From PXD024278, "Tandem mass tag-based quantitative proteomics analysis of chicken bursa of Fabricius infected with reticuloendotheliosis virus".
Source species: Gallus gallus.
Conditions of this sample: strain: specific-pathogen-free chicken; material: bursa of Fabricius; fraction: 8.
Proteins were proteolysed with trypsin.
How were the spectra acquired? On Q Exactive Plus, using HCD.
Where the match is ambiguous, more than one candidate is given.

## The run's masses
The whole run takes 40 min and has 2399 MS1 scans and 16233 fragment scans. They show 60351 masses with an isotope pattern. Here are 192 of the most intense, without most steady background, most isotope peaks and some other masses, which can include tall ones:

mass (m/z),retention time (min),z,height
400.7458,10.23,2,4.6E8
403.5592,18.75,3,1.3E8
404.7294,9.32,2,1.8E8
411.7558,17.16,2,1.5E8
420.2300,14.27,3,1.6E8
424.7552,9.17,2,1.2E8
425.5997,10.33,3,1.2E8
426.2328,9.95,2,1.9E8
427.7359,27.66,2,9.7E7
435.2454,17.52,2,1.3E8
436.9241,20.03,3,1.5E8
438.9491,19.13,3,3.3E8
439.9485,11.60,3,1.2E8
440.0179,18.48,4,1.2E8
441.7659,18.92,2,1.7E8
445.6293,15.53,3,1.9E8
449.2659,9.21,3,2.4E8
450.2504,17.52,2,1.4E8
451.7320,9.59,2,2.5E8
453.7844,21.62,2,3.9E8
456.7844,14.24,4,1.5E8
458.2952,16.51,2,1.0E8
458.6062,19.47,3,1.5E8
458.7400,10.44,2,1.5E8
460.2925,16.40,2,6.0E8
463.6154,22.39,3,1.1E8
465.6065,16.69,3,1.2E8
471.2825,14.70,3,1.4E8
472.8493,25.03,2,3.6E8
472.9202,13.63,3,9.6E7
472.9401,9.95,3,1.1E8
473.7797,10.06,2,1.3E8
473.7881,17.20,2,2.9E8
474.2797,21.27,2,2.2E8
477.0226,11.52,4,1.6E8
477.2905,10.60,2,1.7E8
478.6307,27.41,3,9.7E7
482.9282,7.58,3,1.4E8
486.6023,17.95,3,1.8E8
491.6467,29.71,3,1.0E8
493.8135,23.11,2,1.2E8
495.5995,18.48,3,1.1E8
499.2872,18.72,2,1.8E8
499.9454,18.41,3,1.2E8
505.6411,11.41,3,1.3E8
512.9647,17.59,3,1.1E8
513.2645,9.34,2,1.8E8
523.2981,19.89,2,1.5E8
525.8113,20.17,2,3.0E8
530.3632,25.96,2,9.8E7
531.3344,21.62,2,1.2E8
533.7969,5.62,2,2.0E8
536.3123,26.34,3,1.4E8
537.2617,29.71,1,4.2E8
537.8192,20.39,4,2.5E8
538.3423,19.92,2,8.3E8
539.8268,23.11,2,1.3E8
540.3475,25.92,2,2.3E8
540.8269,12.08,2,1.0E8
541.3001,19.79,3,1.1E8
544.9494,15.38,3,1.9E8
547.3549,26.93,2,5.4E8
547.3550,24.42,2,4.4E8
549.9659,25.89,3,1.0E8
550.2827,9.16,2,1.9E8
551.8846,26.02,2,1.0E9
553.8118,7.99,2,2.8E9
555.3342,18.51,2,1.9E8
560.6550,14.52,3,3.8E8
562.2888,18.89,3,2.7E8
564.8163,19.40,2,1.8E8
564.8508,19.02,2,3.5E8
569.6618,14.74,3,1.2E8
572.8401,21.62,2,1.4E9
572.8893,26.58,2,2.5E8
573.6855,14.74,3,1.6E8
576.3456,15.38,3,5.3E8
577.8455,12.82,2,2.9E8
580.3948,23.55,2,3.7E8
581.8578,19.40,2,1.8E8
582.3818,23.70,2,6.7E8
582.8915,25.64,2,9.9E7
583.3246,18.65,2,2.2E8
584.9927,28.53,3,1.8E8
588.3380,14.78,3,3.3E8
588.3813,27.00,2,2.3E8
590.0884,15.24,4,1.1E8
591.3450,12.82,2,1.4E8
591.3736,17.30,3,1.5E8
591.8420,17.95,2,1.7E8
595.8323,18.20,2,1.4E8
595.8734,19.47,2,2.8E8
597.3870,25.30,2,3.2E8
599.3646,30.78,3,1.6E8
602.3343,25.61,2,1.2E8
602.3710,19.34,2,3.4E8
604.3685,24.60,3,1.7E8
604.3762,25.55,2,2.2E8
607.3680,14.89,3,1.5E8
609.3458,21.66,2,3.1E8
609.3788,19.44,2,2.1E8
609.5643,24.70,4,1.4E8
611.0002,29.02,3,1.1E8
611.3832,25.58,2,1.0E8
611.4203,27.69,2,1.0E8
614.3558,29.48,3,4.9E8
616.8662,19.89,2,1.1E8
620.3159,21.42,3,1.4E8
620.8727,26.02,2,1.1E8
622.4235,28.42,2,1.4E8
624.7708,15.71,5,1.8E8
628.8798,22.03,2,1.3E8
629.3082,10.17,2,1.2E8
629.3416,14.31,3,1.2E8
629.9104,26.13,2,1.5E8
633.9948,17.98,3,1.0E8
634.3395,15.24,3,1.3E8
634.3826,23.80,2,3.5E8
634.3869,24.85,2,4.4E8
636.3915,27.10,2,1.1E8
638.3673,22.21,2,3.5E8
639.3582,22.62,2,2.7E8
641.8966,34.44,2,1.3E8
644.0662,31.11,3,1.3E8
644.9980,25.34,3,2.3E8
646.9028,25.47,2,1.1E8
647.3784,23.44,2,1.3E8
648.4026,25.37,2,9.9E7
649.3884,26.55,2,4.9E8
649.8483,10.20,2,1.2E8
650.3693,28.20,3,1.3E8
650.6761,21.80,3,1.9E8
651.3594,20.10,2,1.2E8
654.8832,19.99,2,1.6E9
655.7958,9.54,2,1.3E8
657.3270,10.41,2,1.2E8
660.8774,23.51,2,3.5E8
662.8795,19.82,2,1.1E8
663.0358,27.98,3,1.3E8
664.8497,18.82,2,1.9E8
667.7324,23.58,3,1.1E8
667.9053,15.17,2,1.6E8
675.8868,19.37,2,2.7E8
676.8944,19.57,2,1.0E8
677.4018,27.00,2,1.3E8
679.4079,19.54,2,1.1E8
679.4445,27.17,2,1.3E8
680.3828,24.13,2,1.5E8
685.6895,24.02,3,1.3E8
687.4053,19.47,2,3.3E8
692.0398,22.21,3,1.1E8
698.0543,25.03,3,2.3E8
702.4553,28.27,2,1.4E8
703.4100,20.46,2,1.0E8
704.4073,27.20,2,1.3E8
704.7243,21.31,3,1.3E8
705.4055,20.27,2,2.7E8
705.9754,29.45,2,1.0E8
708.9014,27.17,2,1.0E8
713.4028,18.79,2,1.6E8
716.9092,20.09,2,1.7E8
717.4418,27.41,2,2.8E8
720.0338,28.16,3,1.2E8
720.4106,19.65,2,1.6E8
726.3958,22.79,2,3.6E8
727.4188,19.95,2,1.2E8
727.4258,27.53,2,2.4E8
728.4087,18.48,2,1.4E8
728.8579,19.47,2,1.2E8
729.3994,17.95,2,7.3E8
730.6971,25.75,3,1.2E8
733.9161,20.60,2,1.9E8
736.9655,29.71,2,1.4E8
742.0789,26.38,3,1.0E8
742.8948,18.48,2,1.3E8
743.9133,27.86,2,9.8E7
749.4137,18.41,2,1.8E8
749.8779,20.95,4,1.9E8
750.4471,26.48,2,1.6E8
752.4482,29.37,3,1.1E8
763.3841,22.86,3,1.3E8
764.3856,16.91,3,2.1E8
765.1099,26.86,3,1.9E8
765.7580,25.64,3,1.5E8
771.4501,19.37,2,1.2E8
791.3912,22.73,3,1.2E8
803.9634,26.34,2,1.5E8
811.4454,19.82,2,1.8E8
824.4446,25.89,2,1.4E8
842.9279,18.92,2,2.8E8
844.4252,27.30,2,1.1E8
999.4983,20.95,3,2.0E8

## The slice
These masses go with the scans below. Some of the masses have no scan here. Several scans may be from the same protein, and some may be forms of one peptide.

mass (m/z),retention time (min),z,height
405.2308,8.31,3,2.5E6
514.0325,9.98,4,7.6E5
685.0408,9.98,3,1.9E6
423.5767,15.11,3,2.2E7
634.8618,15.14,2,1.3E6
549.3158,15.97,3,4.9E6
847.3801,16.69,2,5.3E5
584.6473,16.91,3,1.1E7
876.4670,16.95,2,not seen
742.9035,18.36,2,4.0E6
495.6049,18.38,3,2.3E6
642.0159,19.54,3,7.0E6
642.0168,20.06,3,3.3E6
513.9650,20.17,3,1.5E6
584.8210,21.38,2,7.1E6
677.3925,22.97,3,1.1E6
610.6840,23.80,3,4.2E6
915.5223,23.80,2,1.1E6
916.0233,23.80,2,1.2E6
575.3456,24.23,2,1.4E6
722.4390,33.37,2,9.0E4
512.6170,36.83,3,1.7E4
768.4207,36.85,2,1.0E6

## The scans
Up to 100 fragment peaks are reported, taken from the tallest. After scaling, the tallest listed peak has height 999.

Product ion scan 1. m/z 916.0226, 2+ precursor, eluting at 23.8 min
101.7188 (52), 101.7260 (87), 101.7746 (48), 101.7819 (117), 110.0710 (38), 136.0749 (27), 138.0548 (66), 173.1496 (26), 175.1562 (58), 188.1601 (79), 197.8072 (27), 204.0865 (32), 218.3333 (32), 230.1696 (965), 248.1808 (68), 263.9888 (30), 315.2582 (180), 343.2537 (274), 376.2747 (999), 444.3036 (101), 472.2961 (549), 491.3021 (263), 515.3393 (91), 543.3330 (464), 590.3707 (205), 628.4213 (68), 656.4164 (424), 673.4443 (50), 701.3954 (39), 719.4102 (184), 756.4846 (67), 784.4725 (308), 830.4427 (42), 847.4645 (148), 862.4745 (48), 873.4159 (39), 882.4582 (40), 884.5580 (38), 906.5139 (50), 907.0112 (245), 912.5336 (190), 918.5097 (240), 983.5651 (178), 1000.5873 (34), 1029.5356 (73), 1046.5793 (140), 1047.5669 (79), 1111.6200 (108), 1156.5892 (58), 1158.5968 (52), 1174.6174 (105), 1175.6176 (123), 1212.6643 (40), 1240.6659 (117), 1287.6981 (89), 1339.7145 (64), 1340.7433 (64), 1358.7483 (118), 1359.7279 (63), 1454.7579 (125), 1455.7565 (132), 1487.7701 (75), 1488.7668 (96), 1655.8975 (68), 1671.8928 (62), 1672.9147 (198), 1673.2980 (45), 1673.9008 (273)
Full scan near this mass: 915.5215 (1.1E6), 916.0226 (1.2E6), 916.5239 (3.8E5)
Sequence: [+229.1629]-LEALQQAQEVDK[+229.1629] selected as M+1
Match probability: 0.99
Could also be: none found
Source protein: Ribosome quality control complex subunit NEMF (NEMF, A0A8V0Z307)
Fragment assignments:
376.2747 y1
230.1696 whole tag
472.2961 b2
543.3330 b3
656.4164 b4
784.4725 b5
343.2537 b1
491.3021 y2
907.0112 precursor-NH3^2
918.5097 y6
590.3707 y3
912.5336 b6
719.4102 y4
315.2582 a1
983.5651 b7
847.4645 y5
1046.5793 y7
1455.7565 b11 M+1
1454.7579 b11
1175.6176 y8 M+1
1358.7483 y10
1240.6659 b9
1111.6200 b8
1174.6174 y8
444.3036 a2
1488.7668 y11 M+1
515.3393 a3
1287.6981 y9
1487.7701 y11
1029.5356 y7-NH3
628.4213 a4
756.4846 a5
1340.7433 y10-H2O
906.5139 precursor-H2O^2
830.4427 y5-NH3
701.3954 y4-H2O

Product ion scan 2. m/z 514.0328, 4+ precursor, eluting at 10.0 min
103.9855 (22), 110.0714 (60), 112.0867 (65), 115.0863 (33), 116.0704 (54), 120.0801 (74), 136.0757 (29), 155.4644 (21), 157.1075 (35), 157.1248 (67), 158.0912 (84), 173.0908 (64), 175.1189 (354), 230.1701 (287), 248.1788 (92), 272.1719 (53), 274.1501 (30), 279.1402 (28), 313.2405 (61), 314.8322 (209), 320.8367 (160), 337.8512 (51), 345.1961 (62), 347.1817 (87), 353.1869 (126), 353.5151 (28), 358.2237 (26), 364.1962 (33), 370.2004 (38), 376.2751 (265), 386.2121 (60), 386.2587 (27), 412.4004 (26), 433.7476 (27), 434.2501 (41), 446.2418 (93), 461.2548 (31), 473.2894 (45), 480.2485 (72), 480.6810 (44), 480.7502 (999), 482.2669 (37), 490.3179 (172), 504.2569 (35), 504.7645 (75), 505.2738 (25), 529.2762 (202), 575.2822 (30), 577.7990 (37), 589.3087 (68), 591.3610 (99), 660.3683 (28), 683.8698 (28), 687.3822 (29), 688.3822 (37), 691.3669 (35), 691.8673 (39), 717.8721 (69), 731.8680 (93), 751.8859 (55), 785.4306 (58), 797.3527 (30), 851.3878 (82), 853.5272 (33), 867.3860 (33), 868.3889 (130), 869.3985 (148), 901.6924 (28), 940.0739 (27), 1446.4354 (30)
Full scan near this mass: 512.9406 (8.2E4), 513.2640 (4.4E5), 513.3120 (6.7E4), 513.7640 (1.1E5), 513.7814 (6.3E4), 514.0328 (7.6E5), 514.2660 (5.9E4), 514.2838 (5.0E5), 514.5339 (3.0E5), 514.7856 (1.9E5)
Sequence: [+229.1629]-DTETQRPPPPNTNK[+229.1629]
Match probability: 0.99
Could also be: none found
Source protein: Ribosome quality control complex subunit NEMF (NEMF, A0A8V0Z307)
Fragment assignments:
480.7502 b6^2
230.1701 whole tag
376.2751 y1
529.2762 b7^2
490.3179 y2
591.3610 y3
446.2418 b2
731.8680 b11^2
112.0867 immonium R-NH3
345.1961 b1
386.2121 int(TQR)
785.4306 y5-NH3
473.2894 y2-NH3
688.3822 y4-NH3
577.7990 b8^2
575.2822 b3

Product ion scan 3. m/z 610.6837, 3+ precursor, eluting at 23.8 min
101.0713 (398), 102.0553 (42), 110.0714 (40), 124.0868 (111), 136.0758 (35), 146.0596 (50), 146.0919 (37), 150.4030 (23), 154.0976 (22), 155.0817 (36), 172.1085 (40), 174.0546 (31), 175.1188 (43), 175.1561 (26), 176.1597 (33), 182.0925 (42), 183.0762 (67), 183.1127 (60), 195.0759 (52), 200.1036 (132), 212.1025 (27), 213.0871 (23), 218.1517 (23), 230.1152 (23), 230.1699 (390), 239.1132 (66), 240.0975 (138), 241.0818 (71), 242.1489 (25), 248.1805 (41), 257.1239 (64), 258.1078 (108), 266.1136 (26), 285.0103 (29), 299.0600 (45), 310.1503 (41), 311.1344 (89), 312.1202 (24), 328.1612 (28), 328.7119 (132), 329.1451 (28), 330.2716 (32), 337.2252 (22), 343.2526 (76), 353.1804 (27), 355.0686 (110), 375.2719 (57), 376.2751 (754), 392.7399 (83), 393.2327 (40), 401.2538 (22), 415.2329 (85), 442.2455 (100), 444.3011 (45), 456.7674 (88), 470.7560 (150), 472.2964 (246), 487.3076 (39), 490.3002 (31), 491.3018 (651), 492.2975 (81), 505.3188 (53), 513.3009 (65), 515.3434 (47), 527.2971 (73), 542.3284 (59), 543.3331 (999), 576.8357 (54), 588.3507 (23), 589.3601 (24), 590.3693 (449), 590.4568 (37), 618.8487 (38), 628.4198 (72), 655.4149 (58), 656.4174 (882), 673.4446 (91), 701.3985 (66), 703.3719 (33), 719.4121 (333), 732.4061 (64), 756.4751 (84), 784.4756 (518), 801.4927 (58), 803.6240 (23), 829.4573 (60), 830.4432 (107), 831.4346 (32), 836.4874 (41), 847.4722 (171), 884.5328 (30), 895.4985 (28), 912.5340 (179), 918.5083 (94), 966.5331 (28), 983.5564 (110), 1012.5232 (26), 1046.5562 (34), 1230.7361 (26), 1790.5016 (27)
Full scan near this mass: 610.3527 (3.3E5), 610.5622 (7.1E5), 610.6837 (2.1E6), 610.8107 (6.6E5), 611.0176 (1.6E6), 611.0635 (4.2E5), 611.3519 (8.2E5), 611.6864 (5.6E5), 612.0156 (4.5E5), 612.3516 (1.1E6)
Sequence: [+229.1629]-LEALQQAQEVDK[+229.1629]
Match probability: 0.99
Could also be: none found
Source protein: Ribosome quality control complex subunit NEMF (NEMF, A0A8V0Z307)
Fragment assignments:
543.3331 b3
656.4174 b4
376.2751 y1
491.3018 y2
784.4756 b5
590.3693 y3
101.0713 immonium Q
230.1699 whole tag
719.4121 y4
472.2964 b2
912.5340 b6
847.4722 y5
240.0975 int(QE-H2O)
200.1036 int(QA)
258.1078 int(QE)
830.4432 y5-NH3
918.5083 y6
311.1344 int(AQE-H2O)
415.2329 y5-H2O^2
756.4751 a5
343.2526 b1
628.4198 a4
701.3985 y4-H2O
257.1239 int(QQ)
829.4573 y5-H2O
515.3434 a3
444.3011 a2
102.0553 immonium E
172.1085 int(QA-CO)
884.5328 a6
329.1451 int(AQE)
328.1612 int(QQA)
895.4985 b6-NH3
242.1489 int(LQ)
230.1152 int(QE-CO)

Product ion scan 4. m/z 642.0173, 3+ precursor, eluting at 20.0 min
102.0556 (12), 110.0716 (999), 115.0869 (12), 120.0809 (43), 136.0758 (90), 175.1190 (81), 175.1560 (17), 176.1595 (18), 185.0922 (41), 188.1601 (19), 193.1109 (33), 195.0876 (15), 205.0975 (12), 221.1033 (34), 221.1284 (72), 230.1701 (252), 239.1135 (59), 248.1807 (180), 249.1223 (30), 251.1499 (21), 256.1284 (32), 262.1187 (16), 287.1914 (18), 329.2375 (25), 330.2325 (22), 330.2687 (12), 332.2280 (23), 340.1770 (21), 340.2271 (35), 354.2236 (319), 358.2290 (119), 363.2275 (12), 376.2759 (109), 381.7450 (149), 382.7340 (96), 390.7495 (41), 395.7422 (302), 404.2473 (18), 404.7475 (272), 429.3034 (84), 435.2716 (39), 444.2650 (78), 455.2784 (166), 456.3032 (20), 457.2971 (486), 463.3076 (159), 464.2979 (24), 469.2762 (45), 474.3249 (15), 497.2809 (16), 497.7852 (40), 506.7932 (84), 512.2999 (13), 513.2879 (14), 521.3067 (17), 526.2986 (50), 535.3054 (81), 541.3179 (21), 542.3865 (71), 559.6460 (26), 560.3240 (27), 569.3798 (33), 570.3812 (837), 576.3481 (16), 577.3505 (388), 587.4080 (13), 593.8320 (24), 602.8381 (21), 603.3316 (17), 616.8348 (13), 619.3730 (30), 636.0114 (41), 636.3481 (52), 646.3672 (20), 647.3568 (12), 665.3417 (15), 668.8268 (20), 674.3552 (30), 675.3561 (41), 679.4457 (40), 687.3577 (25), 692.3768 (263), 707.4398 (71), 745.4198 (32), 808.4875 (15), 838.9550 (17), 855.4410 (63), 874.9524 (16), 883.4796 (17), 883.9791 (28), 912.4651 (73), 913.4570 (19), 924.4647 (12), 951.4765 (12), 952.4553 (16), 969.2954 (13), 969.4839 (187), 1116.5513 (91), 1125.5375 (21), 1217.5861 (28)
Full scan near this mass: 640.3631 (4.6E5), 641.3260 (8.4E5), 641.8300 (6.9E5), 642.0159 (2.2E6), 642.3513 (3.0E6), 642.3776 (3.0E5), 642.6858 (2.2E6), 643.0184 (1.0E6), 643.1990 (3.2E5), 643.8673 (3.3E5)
Sequence: [+229.1629]-GAVLHTFGGYN[+0.9840]NSK[+229.1629]
Match probability: 0.99
Could also be: none found
Source protein: WD repeat-containing protein 82 (WDR82, Q5ZMV7)
Fragment assignments:
110.0716 immonium H
570.3812 b4
457.2971 b3
577.3505 y3
354.2236 b5^2
395.7422 b6-H2O^2
404.7475 b6^2
692.3768 y4
230.1701 whole tag
969.4839 y7
463.3076 y2
358.2290 b2
376.2759 y1
1116.5513 y8
136.0758 immonium Y
429.3034 a3
506.7932 b8^2
535.3054 b9^2
912.4651 y6
221.1284 int(TF-CO)
707.4398 b5
542.3865 a4
855.4410 y5
239.1135 int(HT)
636.3481 precursor-H2O^3 M+1
526.2986 b9-H2O^2
469.2762 b7-H2O^2
120.0809 immonium F
675.3561 y4-NH3
636.0114 precursor-H2O^3
679.4457 a5
497.7852 b8-H2O^2
221.1033 int(HT-H2O)
249.1223 int(TF)
560.3240 y3-NH3
330.2325 a2
251.1499 int(LH)
668.8268 y10-H2O^2
287.1914 b1
952.4553 y7-NH3
262.1187 int(FGG)
808.4875 b6
665.3417 b11-H2O^2
616.8348 b10^2
205.0975 int(FG)
951.4765 y7-H2O

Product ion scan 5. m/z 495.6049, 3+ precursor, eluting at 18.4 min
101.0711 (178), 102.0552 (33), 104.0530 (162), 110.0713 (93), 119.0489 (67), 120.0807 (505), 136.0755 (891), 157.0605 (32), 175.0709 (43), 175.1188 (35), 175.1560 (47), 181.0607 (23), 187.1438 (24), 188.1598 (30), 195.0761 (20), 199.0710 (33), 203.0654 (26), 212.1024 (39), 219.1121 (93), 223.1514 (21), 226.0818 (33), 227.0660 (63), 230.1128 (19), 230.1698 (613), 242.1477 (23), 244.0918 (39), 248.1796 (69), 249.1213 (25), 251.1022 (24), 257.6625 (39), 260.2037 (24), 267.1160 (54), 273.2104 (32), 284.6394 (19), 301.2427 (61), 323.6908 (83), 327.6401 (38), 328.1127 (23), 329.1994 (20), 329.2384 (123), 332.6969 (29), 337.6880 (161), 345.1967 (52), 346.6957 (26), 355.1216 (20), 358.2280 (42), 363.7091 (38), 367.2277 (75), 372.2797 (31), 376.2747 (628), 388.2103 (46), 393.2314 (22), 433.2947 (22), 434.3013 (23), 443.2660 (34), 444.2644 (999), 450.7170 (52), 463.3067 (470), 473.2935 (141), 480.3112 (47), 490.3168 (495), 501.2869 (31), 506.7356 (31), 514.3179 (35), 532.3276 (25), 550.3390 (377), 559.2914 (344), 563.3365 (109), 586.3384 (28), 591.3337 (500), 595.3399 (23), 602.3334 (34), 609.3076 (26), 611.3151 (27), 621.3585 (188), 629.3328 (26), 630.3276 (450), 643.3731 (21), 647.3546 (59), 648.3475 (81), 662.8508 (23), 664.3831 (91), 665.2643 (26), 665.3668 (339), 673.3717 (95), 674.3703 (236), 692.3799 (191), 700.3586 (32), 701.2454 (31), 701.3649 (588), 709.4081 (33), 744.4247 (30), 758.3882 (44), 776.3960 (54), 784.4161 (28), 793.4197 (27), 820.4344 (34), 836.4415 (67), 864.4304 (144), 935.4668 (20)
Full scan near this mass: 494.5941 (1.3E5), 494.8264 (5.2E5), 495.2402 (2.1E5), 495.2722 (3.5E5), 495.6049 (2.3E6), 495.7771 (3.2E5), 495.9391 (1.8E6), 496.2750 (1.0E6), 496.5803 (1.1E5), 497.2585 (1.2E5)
Sequence: [+229.1629]-VDFTQDSSK[+229.1629]
Match probability: 0.99
Could also be: none found
Source protein: Spliceosome associated factor 3, U4/U6 recycling protein (SART3, A0A8V0ZQW6)
Fragment assignments:
444.2644 b2
376.2747 y1
230.1698 whole tag
120.0807 immonium F
591.3337 b3
463.3067 y2
550.3390 y3
665.3668 y4
674.3703 b4-H2O
692.3799 b4
101.0711 immonium Q
329.2384 b1
563.3365 a3
664.3831 a4
301.2427 a1
647.3546 y4-H2O
776.3960 y5-NH3
388.2103 y5-H2O^2
175.0709 int(SS)
244.0918 int(QD)
212.1024 int(TQ-H2O)
820.4344 b5
157.0605 int(SS-H2O)
793.4197 y5
203.0654 int(DS)
532.3276 y3-H2O
249.1213 int(FT)
223.1514 y2-H2O^2
935.4668 b6
230.1128 int(TQ)

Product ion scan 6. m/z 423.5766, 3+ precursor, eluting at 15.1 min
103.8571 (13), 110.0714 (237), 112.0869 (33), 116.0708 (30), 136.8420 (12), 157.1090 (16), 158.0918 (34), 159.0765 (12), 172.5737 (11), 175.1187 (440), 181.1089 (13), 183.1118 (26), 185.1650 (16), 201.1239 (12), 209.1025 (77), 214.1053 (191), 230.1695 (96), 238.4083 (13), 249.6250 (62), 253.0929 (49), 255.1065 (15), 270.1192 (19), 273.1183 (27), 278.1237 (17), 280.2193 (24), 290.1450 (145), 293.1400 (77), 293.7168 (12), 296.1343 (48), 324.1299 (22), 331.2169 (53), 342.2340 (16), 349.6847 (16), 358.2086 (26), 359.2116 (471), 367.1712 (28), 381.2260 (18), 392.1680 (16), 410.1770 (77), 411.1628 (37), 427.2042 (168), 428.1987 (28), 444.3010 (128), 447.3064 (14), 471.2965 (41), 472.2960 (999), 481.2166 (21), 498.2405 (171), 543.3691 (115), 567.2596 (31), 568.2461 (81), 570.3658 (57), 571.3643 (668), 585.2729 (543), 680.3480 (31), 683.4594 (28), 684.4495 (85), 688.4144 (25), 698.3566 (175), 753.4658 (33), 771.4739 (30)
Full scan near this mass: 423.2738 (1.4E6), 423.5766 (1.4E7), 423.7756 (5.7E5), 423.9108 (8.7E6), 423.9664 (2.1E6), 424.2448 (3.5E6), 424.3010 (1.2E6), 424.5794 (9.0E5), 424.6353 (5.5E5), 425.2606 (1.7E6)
Sequence: [+229.1629]-ELVLSAHDR
Match probability: 0.99
Could also be: none found
Source protein: Spliceosome associated factor 3, U4/U6 recycling protein (SART3, A0A8V0ZQW6)
Fragment assignments:
472.2960 b2
571.3643 b3
585.2729 y5
359.2116 b1
175.1187 y1
110.0714 immonium H
214.1053 y3^2
698.3566 y6
498.2405 y4
427.2042 y3
290.1450 y2
444.3010 a2
543.3691 a3
230.1695 whole tag
684.4495 b4
568.2461 y5-NH3
209.1025 int(AH)
293.1400 y5^2
410.1770 y3-NH3
249.6250 y4^2
331.2169 a1
253.0929 int(HD)
296.1343 int(SAH)
411.1628 int(SAHD)
158.0918 y1-NH3
753.4658 b5-H2O
112.0869 immonium R-NH3
680.3480 y6-H2O
567.2596 y5-H2O
771.4739 b5
273.1183 y2-NH3
183.1118 int(LS-H2O)
324.1299 int(AHD)
481.2166 y4-NH3
278.1237 int(SAH-H2O)
349.6847 y6^2
157.1090 y1-H2O
181.1089 int(AH-CO)
159.0765 int(SA)
201.1239 int(LS)

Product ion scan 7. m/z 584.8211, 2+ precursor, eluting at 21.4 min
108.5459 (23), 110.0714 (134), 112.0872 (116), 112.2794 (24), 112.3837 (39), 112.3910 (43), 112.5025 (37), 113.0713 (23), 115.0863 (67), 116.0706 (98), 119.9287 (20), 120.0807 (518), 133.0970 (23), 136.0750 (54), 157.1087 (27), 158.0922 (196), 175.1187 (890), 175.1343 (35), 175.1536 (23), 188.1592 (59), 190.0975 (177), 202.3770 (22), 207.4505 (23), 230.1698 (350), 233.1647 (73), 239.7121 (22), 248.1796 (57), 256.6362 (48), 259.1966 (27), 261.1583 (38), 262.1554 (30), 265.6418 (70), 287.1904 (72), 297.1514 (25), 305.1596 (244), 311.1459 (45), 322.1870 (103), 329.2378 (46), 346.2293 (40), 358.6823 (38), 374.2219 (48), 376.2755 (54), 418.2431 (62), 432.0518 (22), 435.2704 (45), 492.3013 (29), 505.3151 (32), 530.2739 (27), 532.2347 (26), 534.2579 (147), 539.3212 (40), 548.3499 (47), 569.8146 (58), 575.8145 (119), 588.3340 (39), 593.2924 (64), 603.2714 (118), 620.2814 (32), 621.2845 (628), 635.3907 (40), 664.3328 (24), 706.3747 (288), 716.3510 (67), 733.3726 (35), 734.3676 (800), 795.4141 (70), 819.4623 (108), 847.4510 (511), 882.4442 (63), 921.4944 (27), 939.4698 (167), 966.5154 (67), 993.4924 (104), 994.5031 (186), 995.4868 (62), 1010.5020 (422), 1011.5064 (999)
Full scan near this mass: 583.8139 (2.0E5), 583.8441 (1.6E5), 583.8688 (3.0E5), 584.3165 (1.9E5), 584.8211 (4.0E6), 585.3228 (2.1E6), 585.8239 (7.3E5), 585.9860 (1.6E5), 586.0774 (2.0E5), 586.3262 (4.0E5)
Sequence: [+229.1629]-GSC[+57.0215]SLLFR
Match probability: 0.99
Could also be: none found
Source protein: Store-operated calcium entry-associated regulatory factor (SARAF, A0A8V0XJT0)
Fragment assignments:
175.1187 y1
734.3676 b5
621.2845 b4
120.0807 immonium F
847.4510 b6
230.1698 whole tag
706.3747 a5
305.1596 y2-NH3
158.0922 y1-NH3
534.2579 b3
575.8145 precursor-H2O^2
603.2714 b4-H2O
112.0872 immonium R-NH3
322.1870 y2
233.1647 int(LF-CO)
287.1904 b1
795.4141 y6
716.3510 b5-H2O
593.2924 a4
882.4442 y7
418.2431 y3-NH3
374.2219 b2
548.3499 y4
435.2704 y3
635.3907 y5
346.2293 a2
261.1583 int(LF)
157.1087 y1-H2O
259.1966 a1

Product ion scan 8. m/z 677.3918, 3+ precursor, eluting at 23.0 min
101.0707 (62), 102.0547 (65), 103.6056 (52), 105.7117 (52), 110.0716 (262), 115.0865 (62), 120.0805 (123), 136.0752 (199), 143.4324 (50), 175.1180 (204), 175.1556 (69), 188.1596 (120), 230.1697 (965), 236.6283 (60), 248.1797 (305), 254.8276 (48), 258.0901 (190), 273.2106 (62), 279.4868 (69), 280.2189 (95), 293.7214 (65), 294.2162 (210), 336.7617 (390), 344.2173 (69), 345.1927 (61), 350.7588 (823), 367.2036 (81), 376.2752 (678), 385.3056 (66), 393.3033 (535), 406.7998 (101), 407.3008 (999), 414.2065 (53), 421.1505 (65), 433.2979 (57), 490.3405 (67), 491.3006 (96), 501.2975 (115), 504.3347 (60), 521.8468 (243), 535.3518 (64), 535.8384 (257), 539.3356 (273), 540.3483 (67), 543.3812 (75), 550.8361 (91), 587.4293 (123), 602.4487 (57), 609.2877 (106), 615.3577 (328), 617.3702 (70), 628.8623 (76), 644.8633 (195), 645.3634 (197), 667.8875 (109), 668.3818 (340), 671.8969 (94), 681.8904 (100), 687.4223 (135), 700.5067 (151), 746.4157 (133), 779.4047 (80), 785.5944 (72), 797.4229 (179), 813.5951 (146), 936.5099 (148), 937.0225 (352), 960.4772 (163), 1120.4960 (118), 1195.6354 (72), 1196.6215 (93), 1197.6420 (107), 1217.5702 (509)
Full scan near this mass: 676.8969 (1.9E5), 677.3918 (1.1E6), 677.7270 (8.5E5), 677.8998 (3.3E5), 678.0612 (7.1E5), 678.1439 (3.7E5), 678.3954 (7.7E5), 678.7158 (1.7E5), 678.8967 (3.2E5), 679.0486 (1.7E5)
Sequence: [+229.1629]-K[+229.1629]LLPC[+57.0215]YEEYK[+229.1629]
Match probability: 0.99
Could also be: none found
Source protein: Integrin alpha-9 (ITGA9, A0A8V0Z2J6)
Fragment assignments:
407.3008 b3^2
230.1697 whole tag
350.7588 b2^2
376.2752 y1
1217.5702 y7
668.3818 y3
539.3356 y2
535.8384 b5^2
294.2162 b1^2
136.0752 immonium Y
258.0901 int(PC[+57.0215])
797.4229 y4
960.4772 y5
700.5067 b2
813.5951 b3
746.4157 b8^2
587.4293 b1
609.2877 y7^2
681.8904 b7^2
779.4047 y4-H2O
785.5944 a3
617.3702 b6^2
421.1505 int(PC[+57.0215]Y)
102.0547 immonium E

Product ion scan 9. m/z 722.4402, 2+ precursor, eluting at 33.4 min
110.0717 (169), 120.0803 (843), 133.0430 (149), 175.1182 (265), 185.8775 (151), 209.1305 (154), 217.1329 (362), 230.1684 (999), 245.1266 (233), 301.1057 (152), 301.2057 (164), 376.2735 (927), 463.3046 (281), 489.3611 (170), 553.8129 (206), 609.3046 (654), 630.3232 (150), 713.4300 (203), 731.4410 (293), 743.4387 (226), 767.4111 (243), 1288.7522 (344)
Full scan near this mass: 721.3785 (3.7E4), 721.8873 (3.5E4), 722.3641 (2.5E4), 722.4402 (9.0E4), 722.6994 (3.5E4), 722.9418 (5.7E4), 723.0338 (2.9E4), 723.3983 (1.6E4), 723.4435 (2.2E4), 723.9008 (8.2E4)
Sequence: not identified

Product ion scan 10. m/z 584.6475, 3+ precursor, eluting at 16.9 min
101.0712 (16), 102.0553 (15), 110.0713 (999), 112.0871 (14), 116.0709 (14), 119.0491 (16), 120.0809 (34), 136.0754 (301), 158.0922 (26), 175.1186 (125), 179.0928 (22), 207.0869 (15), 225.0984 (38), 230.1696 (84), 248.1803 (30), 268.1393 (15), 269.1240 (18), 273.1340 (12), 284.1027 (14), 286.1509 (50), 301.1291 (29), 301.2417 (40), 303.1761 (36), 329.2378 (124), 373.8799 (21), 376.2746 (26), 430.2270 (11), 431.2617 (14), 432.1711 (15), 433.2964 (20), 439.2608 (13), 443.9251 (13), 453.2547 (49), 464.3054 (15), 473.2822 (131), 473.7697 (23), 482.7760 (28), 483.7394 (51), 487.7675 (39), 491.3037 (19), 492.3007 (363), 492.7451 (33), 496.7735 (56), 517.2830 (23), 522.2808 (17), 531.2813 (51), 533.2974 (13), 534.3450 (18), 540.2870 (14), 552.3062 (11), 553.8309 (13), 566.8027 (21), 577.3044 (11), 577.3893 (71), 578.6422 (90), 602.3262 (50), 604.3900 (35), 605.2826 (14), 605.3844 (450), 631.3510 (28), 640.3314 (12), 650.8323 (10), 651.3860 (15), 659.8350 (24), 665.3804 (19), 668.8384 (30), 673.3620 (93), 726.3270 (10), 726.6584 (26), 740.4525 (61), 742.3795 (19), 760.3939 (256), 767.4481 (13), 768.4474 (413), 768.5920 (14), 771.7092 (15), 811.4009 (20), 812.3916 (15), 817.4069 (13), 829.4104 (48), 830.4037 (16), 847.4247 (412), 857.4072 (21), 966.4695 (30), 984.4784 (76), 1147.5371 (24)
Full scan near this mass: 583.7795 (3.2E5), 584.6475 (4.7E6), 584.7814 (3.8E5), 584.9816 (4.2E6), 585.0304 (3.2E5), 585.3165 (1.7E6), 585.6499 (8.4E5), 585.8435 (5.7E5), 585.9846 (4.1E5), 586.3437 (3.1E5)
Sequence: [+229.1629]-VYIYHSSAEGLQR
Match probability: 0.99
Could also be: none found
Source protein: a variant or close relative of Integrin alpha-9 (ITGA9, A0A8V0Z2J6)
Fragment assignments:
110.0713 immonium H
605.3844 b3
768.4474 b4
847.4247 y8
492.3007 b2
136.0754 immonium Y
760.3939 y7
473.2822 y4
175.1186 y1
329.2378 b1
673.3620 y6
578.6422 precursor-H2O^3
230.1696 whole tag
984.4784 y9
577.3893 a3
740.4525 a4
496.7735 b6^2
531.2813 b7-H2O^2
483.7394 y9-H2O^2
602.3262 y5
286.1509 y2-NH3
453.2547 b5^2
829.4104 y8-H2O
301.2417 a1
487.7675 b6-H2O^2
225.0984 int(HS)
303.1761 y2
492.7451 y9^2
966.4695 y9-H2O
668.8384 b10^2
301.1291 int(YH)
158.0922 y1-NH3
659.8350 b10-H2O^2
1147.5371 y10
566.8027 b8-H2O^2
742.3795 y7-H2O
830.4037 y8-NH3
101.0712 immonium Q
102.0553 immonium E
464.3054 a2
207.0869 int(HS-H2O)
112.0871 immonium R-NH3
540.2870 b7^2
640.3314 b9^2
273.1340 int(YH-CO)

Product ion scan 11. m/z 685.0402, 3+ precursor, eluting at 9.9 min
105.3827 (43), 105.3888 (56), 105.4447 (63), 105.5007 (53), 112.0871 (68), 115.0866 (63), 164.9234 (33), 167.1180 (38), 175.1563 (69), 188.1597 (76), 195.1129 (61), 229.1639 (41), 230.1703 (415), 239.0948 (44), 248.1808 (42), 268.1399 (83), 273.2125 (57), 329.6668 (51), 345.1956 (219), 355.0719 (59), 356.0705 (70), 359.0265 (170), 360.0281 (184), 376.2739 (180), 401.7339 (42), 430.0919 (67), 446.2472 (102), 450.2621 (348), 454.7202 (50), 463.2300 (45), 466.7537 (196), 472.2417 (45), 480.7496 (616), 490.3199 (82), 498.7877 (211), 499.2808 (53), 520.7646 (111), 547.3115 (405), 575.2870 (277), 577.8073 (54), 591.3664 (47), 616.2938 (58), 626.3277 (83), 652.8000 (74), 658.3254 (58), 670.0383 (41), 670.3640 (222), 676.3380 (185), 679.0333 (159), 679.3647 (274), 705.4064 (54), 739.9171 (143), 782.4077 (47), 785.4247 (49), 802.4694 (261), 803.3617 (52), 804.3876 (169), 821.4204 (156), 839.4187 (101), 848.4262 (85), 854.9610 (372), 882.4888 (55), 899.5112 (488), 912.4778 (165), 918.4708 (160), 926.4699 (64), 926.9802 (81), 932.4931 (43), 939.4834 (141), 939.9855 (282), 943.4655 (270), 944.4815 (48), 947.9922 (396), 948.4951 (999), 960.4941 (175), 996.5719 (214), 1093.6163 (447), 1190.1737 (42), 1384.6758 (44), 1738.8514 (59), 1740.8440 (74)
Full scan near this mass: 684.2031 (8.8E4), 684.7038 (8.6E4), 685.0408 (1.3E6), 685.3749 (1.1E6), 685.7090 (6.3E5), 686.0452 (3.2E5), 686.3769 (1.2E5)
Same neutral mass as scan 2, at another charge and at about the same time. Recurring here: that scan's b1, b2, b3, b6^2, b8^2, y1, y2 and y3.
Sequence: [+229.1629]-DTETQRPPPPNTNK[+229.1629]
Match probability: 0.99
Could also be: none found
Source protein: Ribosome quality control complex subunit NEMF (NEMF, A0A8V0Z307)
Fragment assignments:
480.7496 b6^2
899.5112 y6
1093.6163 y8
230.1703 whole tag
547.3115 y8^2
854.9610 y13^2
450.2621 y6^2
575.2870 b3
679.3647 precursor-NH3^3
943.4655 b6-NH3
802.4694 y5
345.1956 b1
996.5719 y7
498.7877 y7^2
676.3380 b4
376.2739 y1
960.4941 b6
804.3876 b5
679.0333 precursor-H2O^3
739.9171 y11^2
520.7646 b7-NH3^2
446.2472 b2
839.4187 b13^2
626.3277 b9^2
490.3199 y2
112.0871 immonium R-NH3
195.1129 int(PP)
658.3254 b4-H2O
882.4888 y6-NH3
705.4064 y4
577.8073 b8^2
785.4247 y5-NH3
782.4077 b12^2
591.3664 y3
472.2417 b6-NH3^2
932.4931 a6
401.7339 y5^2
167.1180 int(PP-CO)

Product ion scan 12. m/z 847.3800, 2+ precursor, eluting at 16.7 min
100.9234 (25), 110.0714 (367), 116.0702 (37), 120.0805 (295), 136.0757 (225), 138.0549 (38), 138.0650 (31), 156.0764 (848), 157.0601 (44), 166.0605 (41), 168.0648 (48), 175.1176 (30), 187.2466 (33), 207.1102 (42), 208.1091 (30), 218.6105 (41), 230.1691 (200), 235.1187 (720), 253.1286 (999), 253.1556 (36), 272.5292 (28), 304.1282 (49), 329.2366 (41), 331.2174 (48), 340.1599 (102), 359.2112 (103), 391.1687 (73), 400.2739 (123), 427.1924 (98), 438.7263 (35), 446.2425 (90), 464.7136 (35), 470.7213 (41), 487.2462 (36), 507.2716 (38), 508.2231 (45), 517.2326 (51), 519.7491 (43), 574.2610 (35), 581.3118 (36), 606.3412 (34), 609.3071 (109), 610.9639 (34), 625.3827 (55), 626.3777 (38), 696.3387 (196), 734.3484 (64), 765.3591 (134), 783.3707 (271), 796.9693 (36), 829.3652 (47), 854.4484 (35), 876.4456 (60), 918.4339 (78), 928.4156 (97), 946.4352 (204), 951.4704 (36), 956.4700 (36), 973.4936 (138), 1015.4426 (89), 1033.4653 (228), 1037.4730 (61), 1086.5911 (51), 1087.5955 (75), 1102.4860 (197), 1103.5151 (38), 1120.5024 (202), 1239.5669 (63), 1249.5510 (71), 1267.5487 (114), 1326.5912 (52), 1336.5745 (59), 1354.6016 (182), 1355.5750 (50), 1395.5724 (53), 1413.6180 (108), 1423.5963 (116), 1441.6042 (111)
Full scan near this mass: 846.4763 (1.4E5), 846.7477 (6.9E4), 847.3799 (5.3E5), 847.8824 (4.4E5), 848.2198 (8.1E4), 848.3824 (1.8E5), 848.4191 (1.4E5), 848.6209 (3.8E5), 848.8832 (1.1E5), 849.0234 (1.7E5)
Sequence: [+229.1629]-ESYSSYSSFSSPH
Match probability: 0.99
Could also be: none found
Source protein: DBIRD complex subunit ZNF326 (ZNF326, Q5ZJ02)
Fragment assignments:
253.1286 y2
156.0764 y1
235.1187 y2-H2O
110.0714 immonium H
120.0805 immonium F
783.3707 b5
1033.4653 b7
136.0757 immonium Y
946.4352 b6
1120.5024 b8
230.1691 whole tag
1102.4860 b8-H2O
696.3387 b4
1354.6016 b10
765.3591 b5-H2O
609.3071 b3
359.2112 b1
340.1599 y3
427.1924 y4
928.4156 b6-H2O
446.2425 b2
918.4339 a6
1249.5510 b9-H2O
1336.5745 b10-H2O
331.2174 a1
581.3118 a3
574.2610 y5
138.0650 y1-H2O

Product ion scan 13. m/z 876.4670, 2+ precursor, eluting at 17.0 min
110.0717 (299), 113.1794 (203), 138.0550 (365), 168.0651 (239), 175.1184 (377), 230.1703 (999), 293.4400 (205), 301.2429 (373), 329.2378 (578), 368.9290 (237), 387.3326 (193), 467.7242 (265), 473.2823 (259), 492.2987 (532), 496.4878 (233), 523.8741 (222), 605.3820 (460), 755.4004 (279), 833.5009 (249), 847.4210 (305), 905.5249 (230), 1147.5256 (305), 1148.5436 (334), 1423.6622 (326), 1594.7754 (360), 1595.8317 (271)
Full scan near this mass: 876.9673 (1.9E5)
Same neutral mass as scan 10, at another charge and at about the same time. Recurring here: that scan's b1, b2, b3, y1, y4 and y8.
Sequence: [+229.1629]-VYIYHSSAEGLQR
Match probability: 0.99
Could also be: none found
Source protein: a variant or close relative of Integrin alpha-9 (ITGA9, A0A8V0Z2J6)
Fragment assignments:
230.1703 whole tag
329.2378 b1
492.2987 b2
605.3820 b3
175.1184 y1
301.2429 a1
847.4210 y8
110.0717 immonium H
473.2823 y4
905.5249 b5

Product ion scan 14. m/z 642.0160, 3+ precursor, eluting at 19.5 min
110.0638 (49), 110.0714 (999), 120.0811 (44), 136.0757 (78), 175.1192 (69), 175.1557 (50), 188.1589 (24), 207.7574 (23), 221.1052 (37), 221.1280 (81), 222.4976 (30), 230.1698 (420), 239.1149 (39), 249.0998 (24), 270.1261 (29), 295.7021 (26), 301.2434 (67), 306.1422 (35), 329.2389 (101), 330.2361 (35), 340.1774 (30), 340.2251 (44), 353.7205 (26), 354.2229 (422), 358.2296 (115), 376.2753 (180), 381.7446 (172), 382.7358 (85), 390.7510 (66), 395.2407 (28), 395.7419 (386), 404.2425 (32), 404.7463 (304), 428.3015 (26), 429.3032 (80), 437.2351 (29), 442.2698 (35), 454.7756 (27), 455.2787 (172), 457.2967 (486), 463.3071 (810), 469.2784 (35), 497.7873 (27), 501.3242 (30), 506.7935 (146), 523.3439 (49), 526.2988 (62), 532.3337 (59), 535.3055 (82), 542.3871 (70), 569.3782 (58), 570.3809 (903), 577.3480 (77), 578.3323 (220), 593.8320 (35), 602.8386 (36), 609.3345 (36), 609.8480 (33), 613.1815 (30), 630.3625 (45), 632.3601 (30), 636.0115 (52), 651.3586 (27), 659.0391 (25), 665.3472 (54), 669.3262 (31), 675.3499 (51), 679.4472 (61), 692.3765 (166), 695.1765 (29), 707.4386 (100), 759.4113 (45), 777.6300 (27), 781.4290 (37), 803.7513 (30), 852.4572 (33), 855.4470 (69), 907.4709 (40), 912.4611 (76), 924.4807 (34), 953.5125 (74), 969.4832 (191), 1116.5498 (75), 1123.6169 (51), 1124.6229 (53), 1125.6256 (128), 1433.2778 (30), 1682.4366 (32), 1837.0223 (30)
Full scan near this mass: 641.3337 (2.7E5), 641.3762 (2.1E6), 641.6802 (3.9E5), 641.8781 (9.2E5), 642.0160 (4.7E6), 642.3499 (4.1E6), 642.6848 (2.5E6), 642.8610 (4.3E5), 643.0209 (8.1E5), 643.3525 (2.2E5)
Same precursor as scan 4. A modification may sit on another residue here, which would move the fragments between the two sites. Shared peaks include that scan's b9^2, y1, y2, y4, y5, y6, y7 and y8.
Sequence: [+229.1629]-GAVLHTFGGYNN[+0.9840]SK[+229.1629]
Match probability: 0.95
Could also be: none found
Source protein: WD repeat-containing protein 82 (WDR82, Q5ZMV7)
Fragment assignments:
110.0714 immonium H
570.3809 b4
463.3071 y2
457.2967 b3
354.2229 b5^2
230.1698 whole tag
395.7419 b6-H2O^2
404.7463 b6^2
578.3323 y3
969.4832 y7
376.2753 y1
692.3765 y4
506.7935 b8^2
358.2296 b2
707.4386 b5
535.3055 b9^2
429.3032 a3
136.0757 immonium Y
912.4611 y6
1116.5498 y8
542.3871 a4
855.4470 y5
526.2988 b9-H2O^2
679.4472 a5
665.3472 b11-NH3^2
636.0115 precursor-H2O^3
675.3499 y4-NH3
120.0811 immonium F
239.1149 int(HT)
221.1052 int(HT-H2O)
469.2784 b7-H2O^2
306.1422 int(TFG)
330.2361 a2
497.7873 b8-H2O^2

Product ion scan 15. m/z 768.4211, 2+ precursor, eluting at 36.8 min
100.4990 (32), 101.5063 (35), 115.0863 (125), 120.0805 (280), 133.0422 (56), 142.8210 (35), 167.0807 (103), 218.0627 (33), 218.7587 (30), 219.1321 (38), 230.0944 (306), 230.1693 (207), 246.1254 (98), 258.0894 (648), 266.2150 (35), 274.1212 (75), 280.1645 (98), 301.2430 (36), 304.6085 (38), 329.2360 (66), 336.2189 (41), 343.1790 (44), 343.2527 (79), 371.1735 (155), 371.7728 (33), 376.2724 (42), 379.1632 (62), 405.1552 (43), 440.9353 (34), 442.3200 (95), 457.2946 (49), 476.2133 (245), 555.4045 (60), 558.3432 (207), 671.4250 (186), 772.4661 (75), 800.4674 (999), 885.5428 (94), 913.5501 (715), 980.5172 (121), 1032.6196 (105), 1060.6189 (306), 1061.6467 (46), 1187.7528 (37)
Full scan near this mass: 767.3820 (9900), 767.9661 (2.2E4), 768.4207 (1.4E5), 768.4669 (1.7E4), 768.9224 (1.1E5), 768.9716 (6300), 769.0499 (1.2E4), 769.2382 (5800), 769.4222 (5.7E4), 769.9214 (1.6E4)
Sequence: [+229.1629]-INTIEIFPC[+57.0215]LS
Match probability: 0.99
Could also be: none found
Source protein: Large ribosomal subunit protein bL21m (MRPL21, A0A8V0ZYL7)
Fragment assignments:
800.4674 b5
913.5501 b6
258.0894 int(PC[+57.0215])
1060.6189 b7
230.0944 int(PC[+57.0215]-CO)
120.0805 immonium F
476.2133 y4
230.1693 whole tag
558.3432 b3
671.4250 b4
371.1735 int(PC[+57.0215]L)
1032.6196 a7
246.1254 int(C[+57.0215]L-CO)
343.2527 b1
274.1212 int(C[+57.0215]L)
379.1632 y3
133.0422 immonium C(cam)
457.2946 b2
405.1552 int(FPC[+57.0215])
219.1321 y2

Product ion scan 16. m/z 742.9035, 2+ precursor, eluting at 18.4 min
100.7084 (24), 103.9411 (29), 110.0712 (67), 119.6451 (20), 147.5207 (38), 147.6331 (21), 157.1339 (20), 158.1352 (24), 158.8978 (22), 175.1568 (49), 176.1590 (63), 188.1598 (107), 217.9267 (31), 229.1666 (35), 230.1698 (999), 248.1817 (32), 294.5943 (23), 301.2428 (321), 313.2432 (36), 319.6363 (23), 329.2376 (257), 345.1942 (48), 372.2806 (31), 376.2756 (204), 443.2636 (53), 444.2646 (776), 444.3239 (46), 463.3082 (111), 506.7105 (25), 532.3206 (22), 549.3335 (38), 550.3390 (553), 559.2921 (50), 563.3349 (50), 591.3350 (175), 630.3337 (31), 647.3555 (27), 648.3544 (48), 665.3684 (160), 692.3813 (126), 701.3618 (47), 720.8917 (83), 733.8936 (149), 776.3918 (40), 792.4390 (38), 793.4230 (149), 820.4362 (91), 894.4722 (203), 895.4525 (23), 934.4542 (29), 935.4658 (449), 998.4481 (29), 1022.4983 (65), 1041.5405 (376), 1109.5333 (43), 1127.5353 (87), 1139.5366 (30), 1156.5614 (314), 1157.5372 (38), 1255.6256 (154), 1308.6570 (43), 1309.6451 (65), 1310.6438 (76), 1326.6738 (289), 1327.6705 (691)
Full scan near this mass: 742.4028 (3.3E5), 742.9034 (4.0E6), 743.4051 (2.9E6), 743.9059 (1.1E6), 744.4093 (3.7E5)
The same neutral mass as scan 5, at another charge and at about the same time. The peaks in common include scan 5's b4, b5, b6, y1, y2, y3, y4 and y5.
Sequence: [+229.1629]-VDFTQDSSK[+229.1629]
Match probability: 0.99
Could also be: none found
Source protein: Spliceosome associated factor 3, U4/U6 recycling protein (SART3, A0A8V0ZQW6)
Fragment assignments:
230.1698 whole tag
444.2646 b2
550.3390 y3
935.4658 b6
1041.5405 y7
301.2428 a1
1156.5614 y8
329.2376 b1
376.2756 y1
894.4722 y6
591.3350 b3
665.3684 y4
793.4230 y5
733.8936 precursor-H2O^2
692.3813 b4
463.3082 y2
820.4362 b5
1022.4983 b7
563.3349 a3
1109.5333 b8
776.3918 y5-NH3
792.4390 a5
1139.5366 y8-NH3
647.3555 y4-H2O

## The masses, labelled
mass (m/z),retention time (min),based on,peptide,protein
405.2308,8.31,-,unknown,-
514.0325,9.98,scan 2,[+229.1629]-DTETQRPPPPNTNK[+229.1629],NEMF
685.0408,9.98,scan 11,[+229.1629]-DTETQRPPPPNTNK[+229.1629],NEMF
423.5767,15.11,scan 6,[+229.1629]-ELVLSAHDR,SART3
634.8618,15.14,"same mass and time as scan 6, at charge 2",[+229.1629]-ELVLSAHDR,SART3
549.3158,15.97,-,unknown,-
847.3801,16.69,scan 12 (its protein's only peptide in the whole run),[+229.1629]-ESYSSYSSFSSPH,ZNF326 (rests on one peptide)
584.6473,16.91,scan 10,[+229.1629]-VYIYHSSAEGLQR,a variant or close relative of ITGA9
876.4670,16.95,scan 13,[+229.1629]-VYIYHSSAEGLQR,a variant or close relative of ITGA9
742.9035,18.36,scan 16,[+229.1629]-VDFTQDSSK[+229.1629],SART3
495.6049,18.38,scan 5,[+229.1629]-VDFTQDSSK[+229.1629],SART3
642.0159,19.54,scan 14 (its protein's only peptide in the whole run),[+229.1629]-GAVLHTFGGYNN[+0.9840]SK[+229.1629],WDR82 (rests on one peptide)
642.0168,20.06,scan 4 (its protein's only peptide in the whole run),[+229.1629]-GAVLHTFGGYN[+0.9840]NSK[+229.1629],WDR82 (rests on one peptide)
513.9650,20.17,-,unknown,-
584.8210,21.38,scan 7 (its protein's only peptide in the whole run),[+229.1629]-GSC[+57.0215]SLLFR,SARAF (rests on one peptide)
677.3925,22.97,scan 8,[+229.1629]-K[+229.1629]LLPC[+57.0215]YEEYK[+229.1629],ITGA9
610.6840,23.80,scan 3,[+229.1629]-LEALQQAQEVDK[+229.1629],NEMF
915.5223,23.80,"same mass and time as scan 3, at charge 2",[+229.1629]-LEALQQAQEVDK[+229.1629],NEMF
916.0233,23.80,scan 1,[+229.1629]-LEALQQAQEVDK[+229.1629] selected as M+1,NEMF
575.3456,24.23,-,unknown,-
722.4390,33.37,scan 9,unknown,-
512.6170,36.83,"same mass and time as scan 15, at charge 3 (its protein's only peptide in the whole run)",[+229.1629]-INTIEIFPC[+57.0215]LS,MRPL21 (rests on one peptide)
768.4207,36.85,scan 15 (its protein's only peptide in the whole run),[+229.1629]-INTIEIFPC[+57.0215]LS,MRPL21 (rests on one peptide)

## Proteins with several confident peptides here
- Scans 1, 2, 3 and 11: 2 peptides of Ribosome quality control complex subunit NEMF (NEMF, A0A8V0Z307). These scans cover residues 335-346 and 841-854 of its 1071 residues.
- Scans 5, 6 and 16: 2 peptides of Spliceosome associated factor 3, U4/U6 recycling protein (SART3, A0A8V0ZQW6). These scans cover residues 335-343 and 405-413 of its 935 residues.
- Scans 8, 10 and 13: 2 peptides of Integrin alpha-9 (ITGA9, A0A8V0Z2J6) or of its close relatives.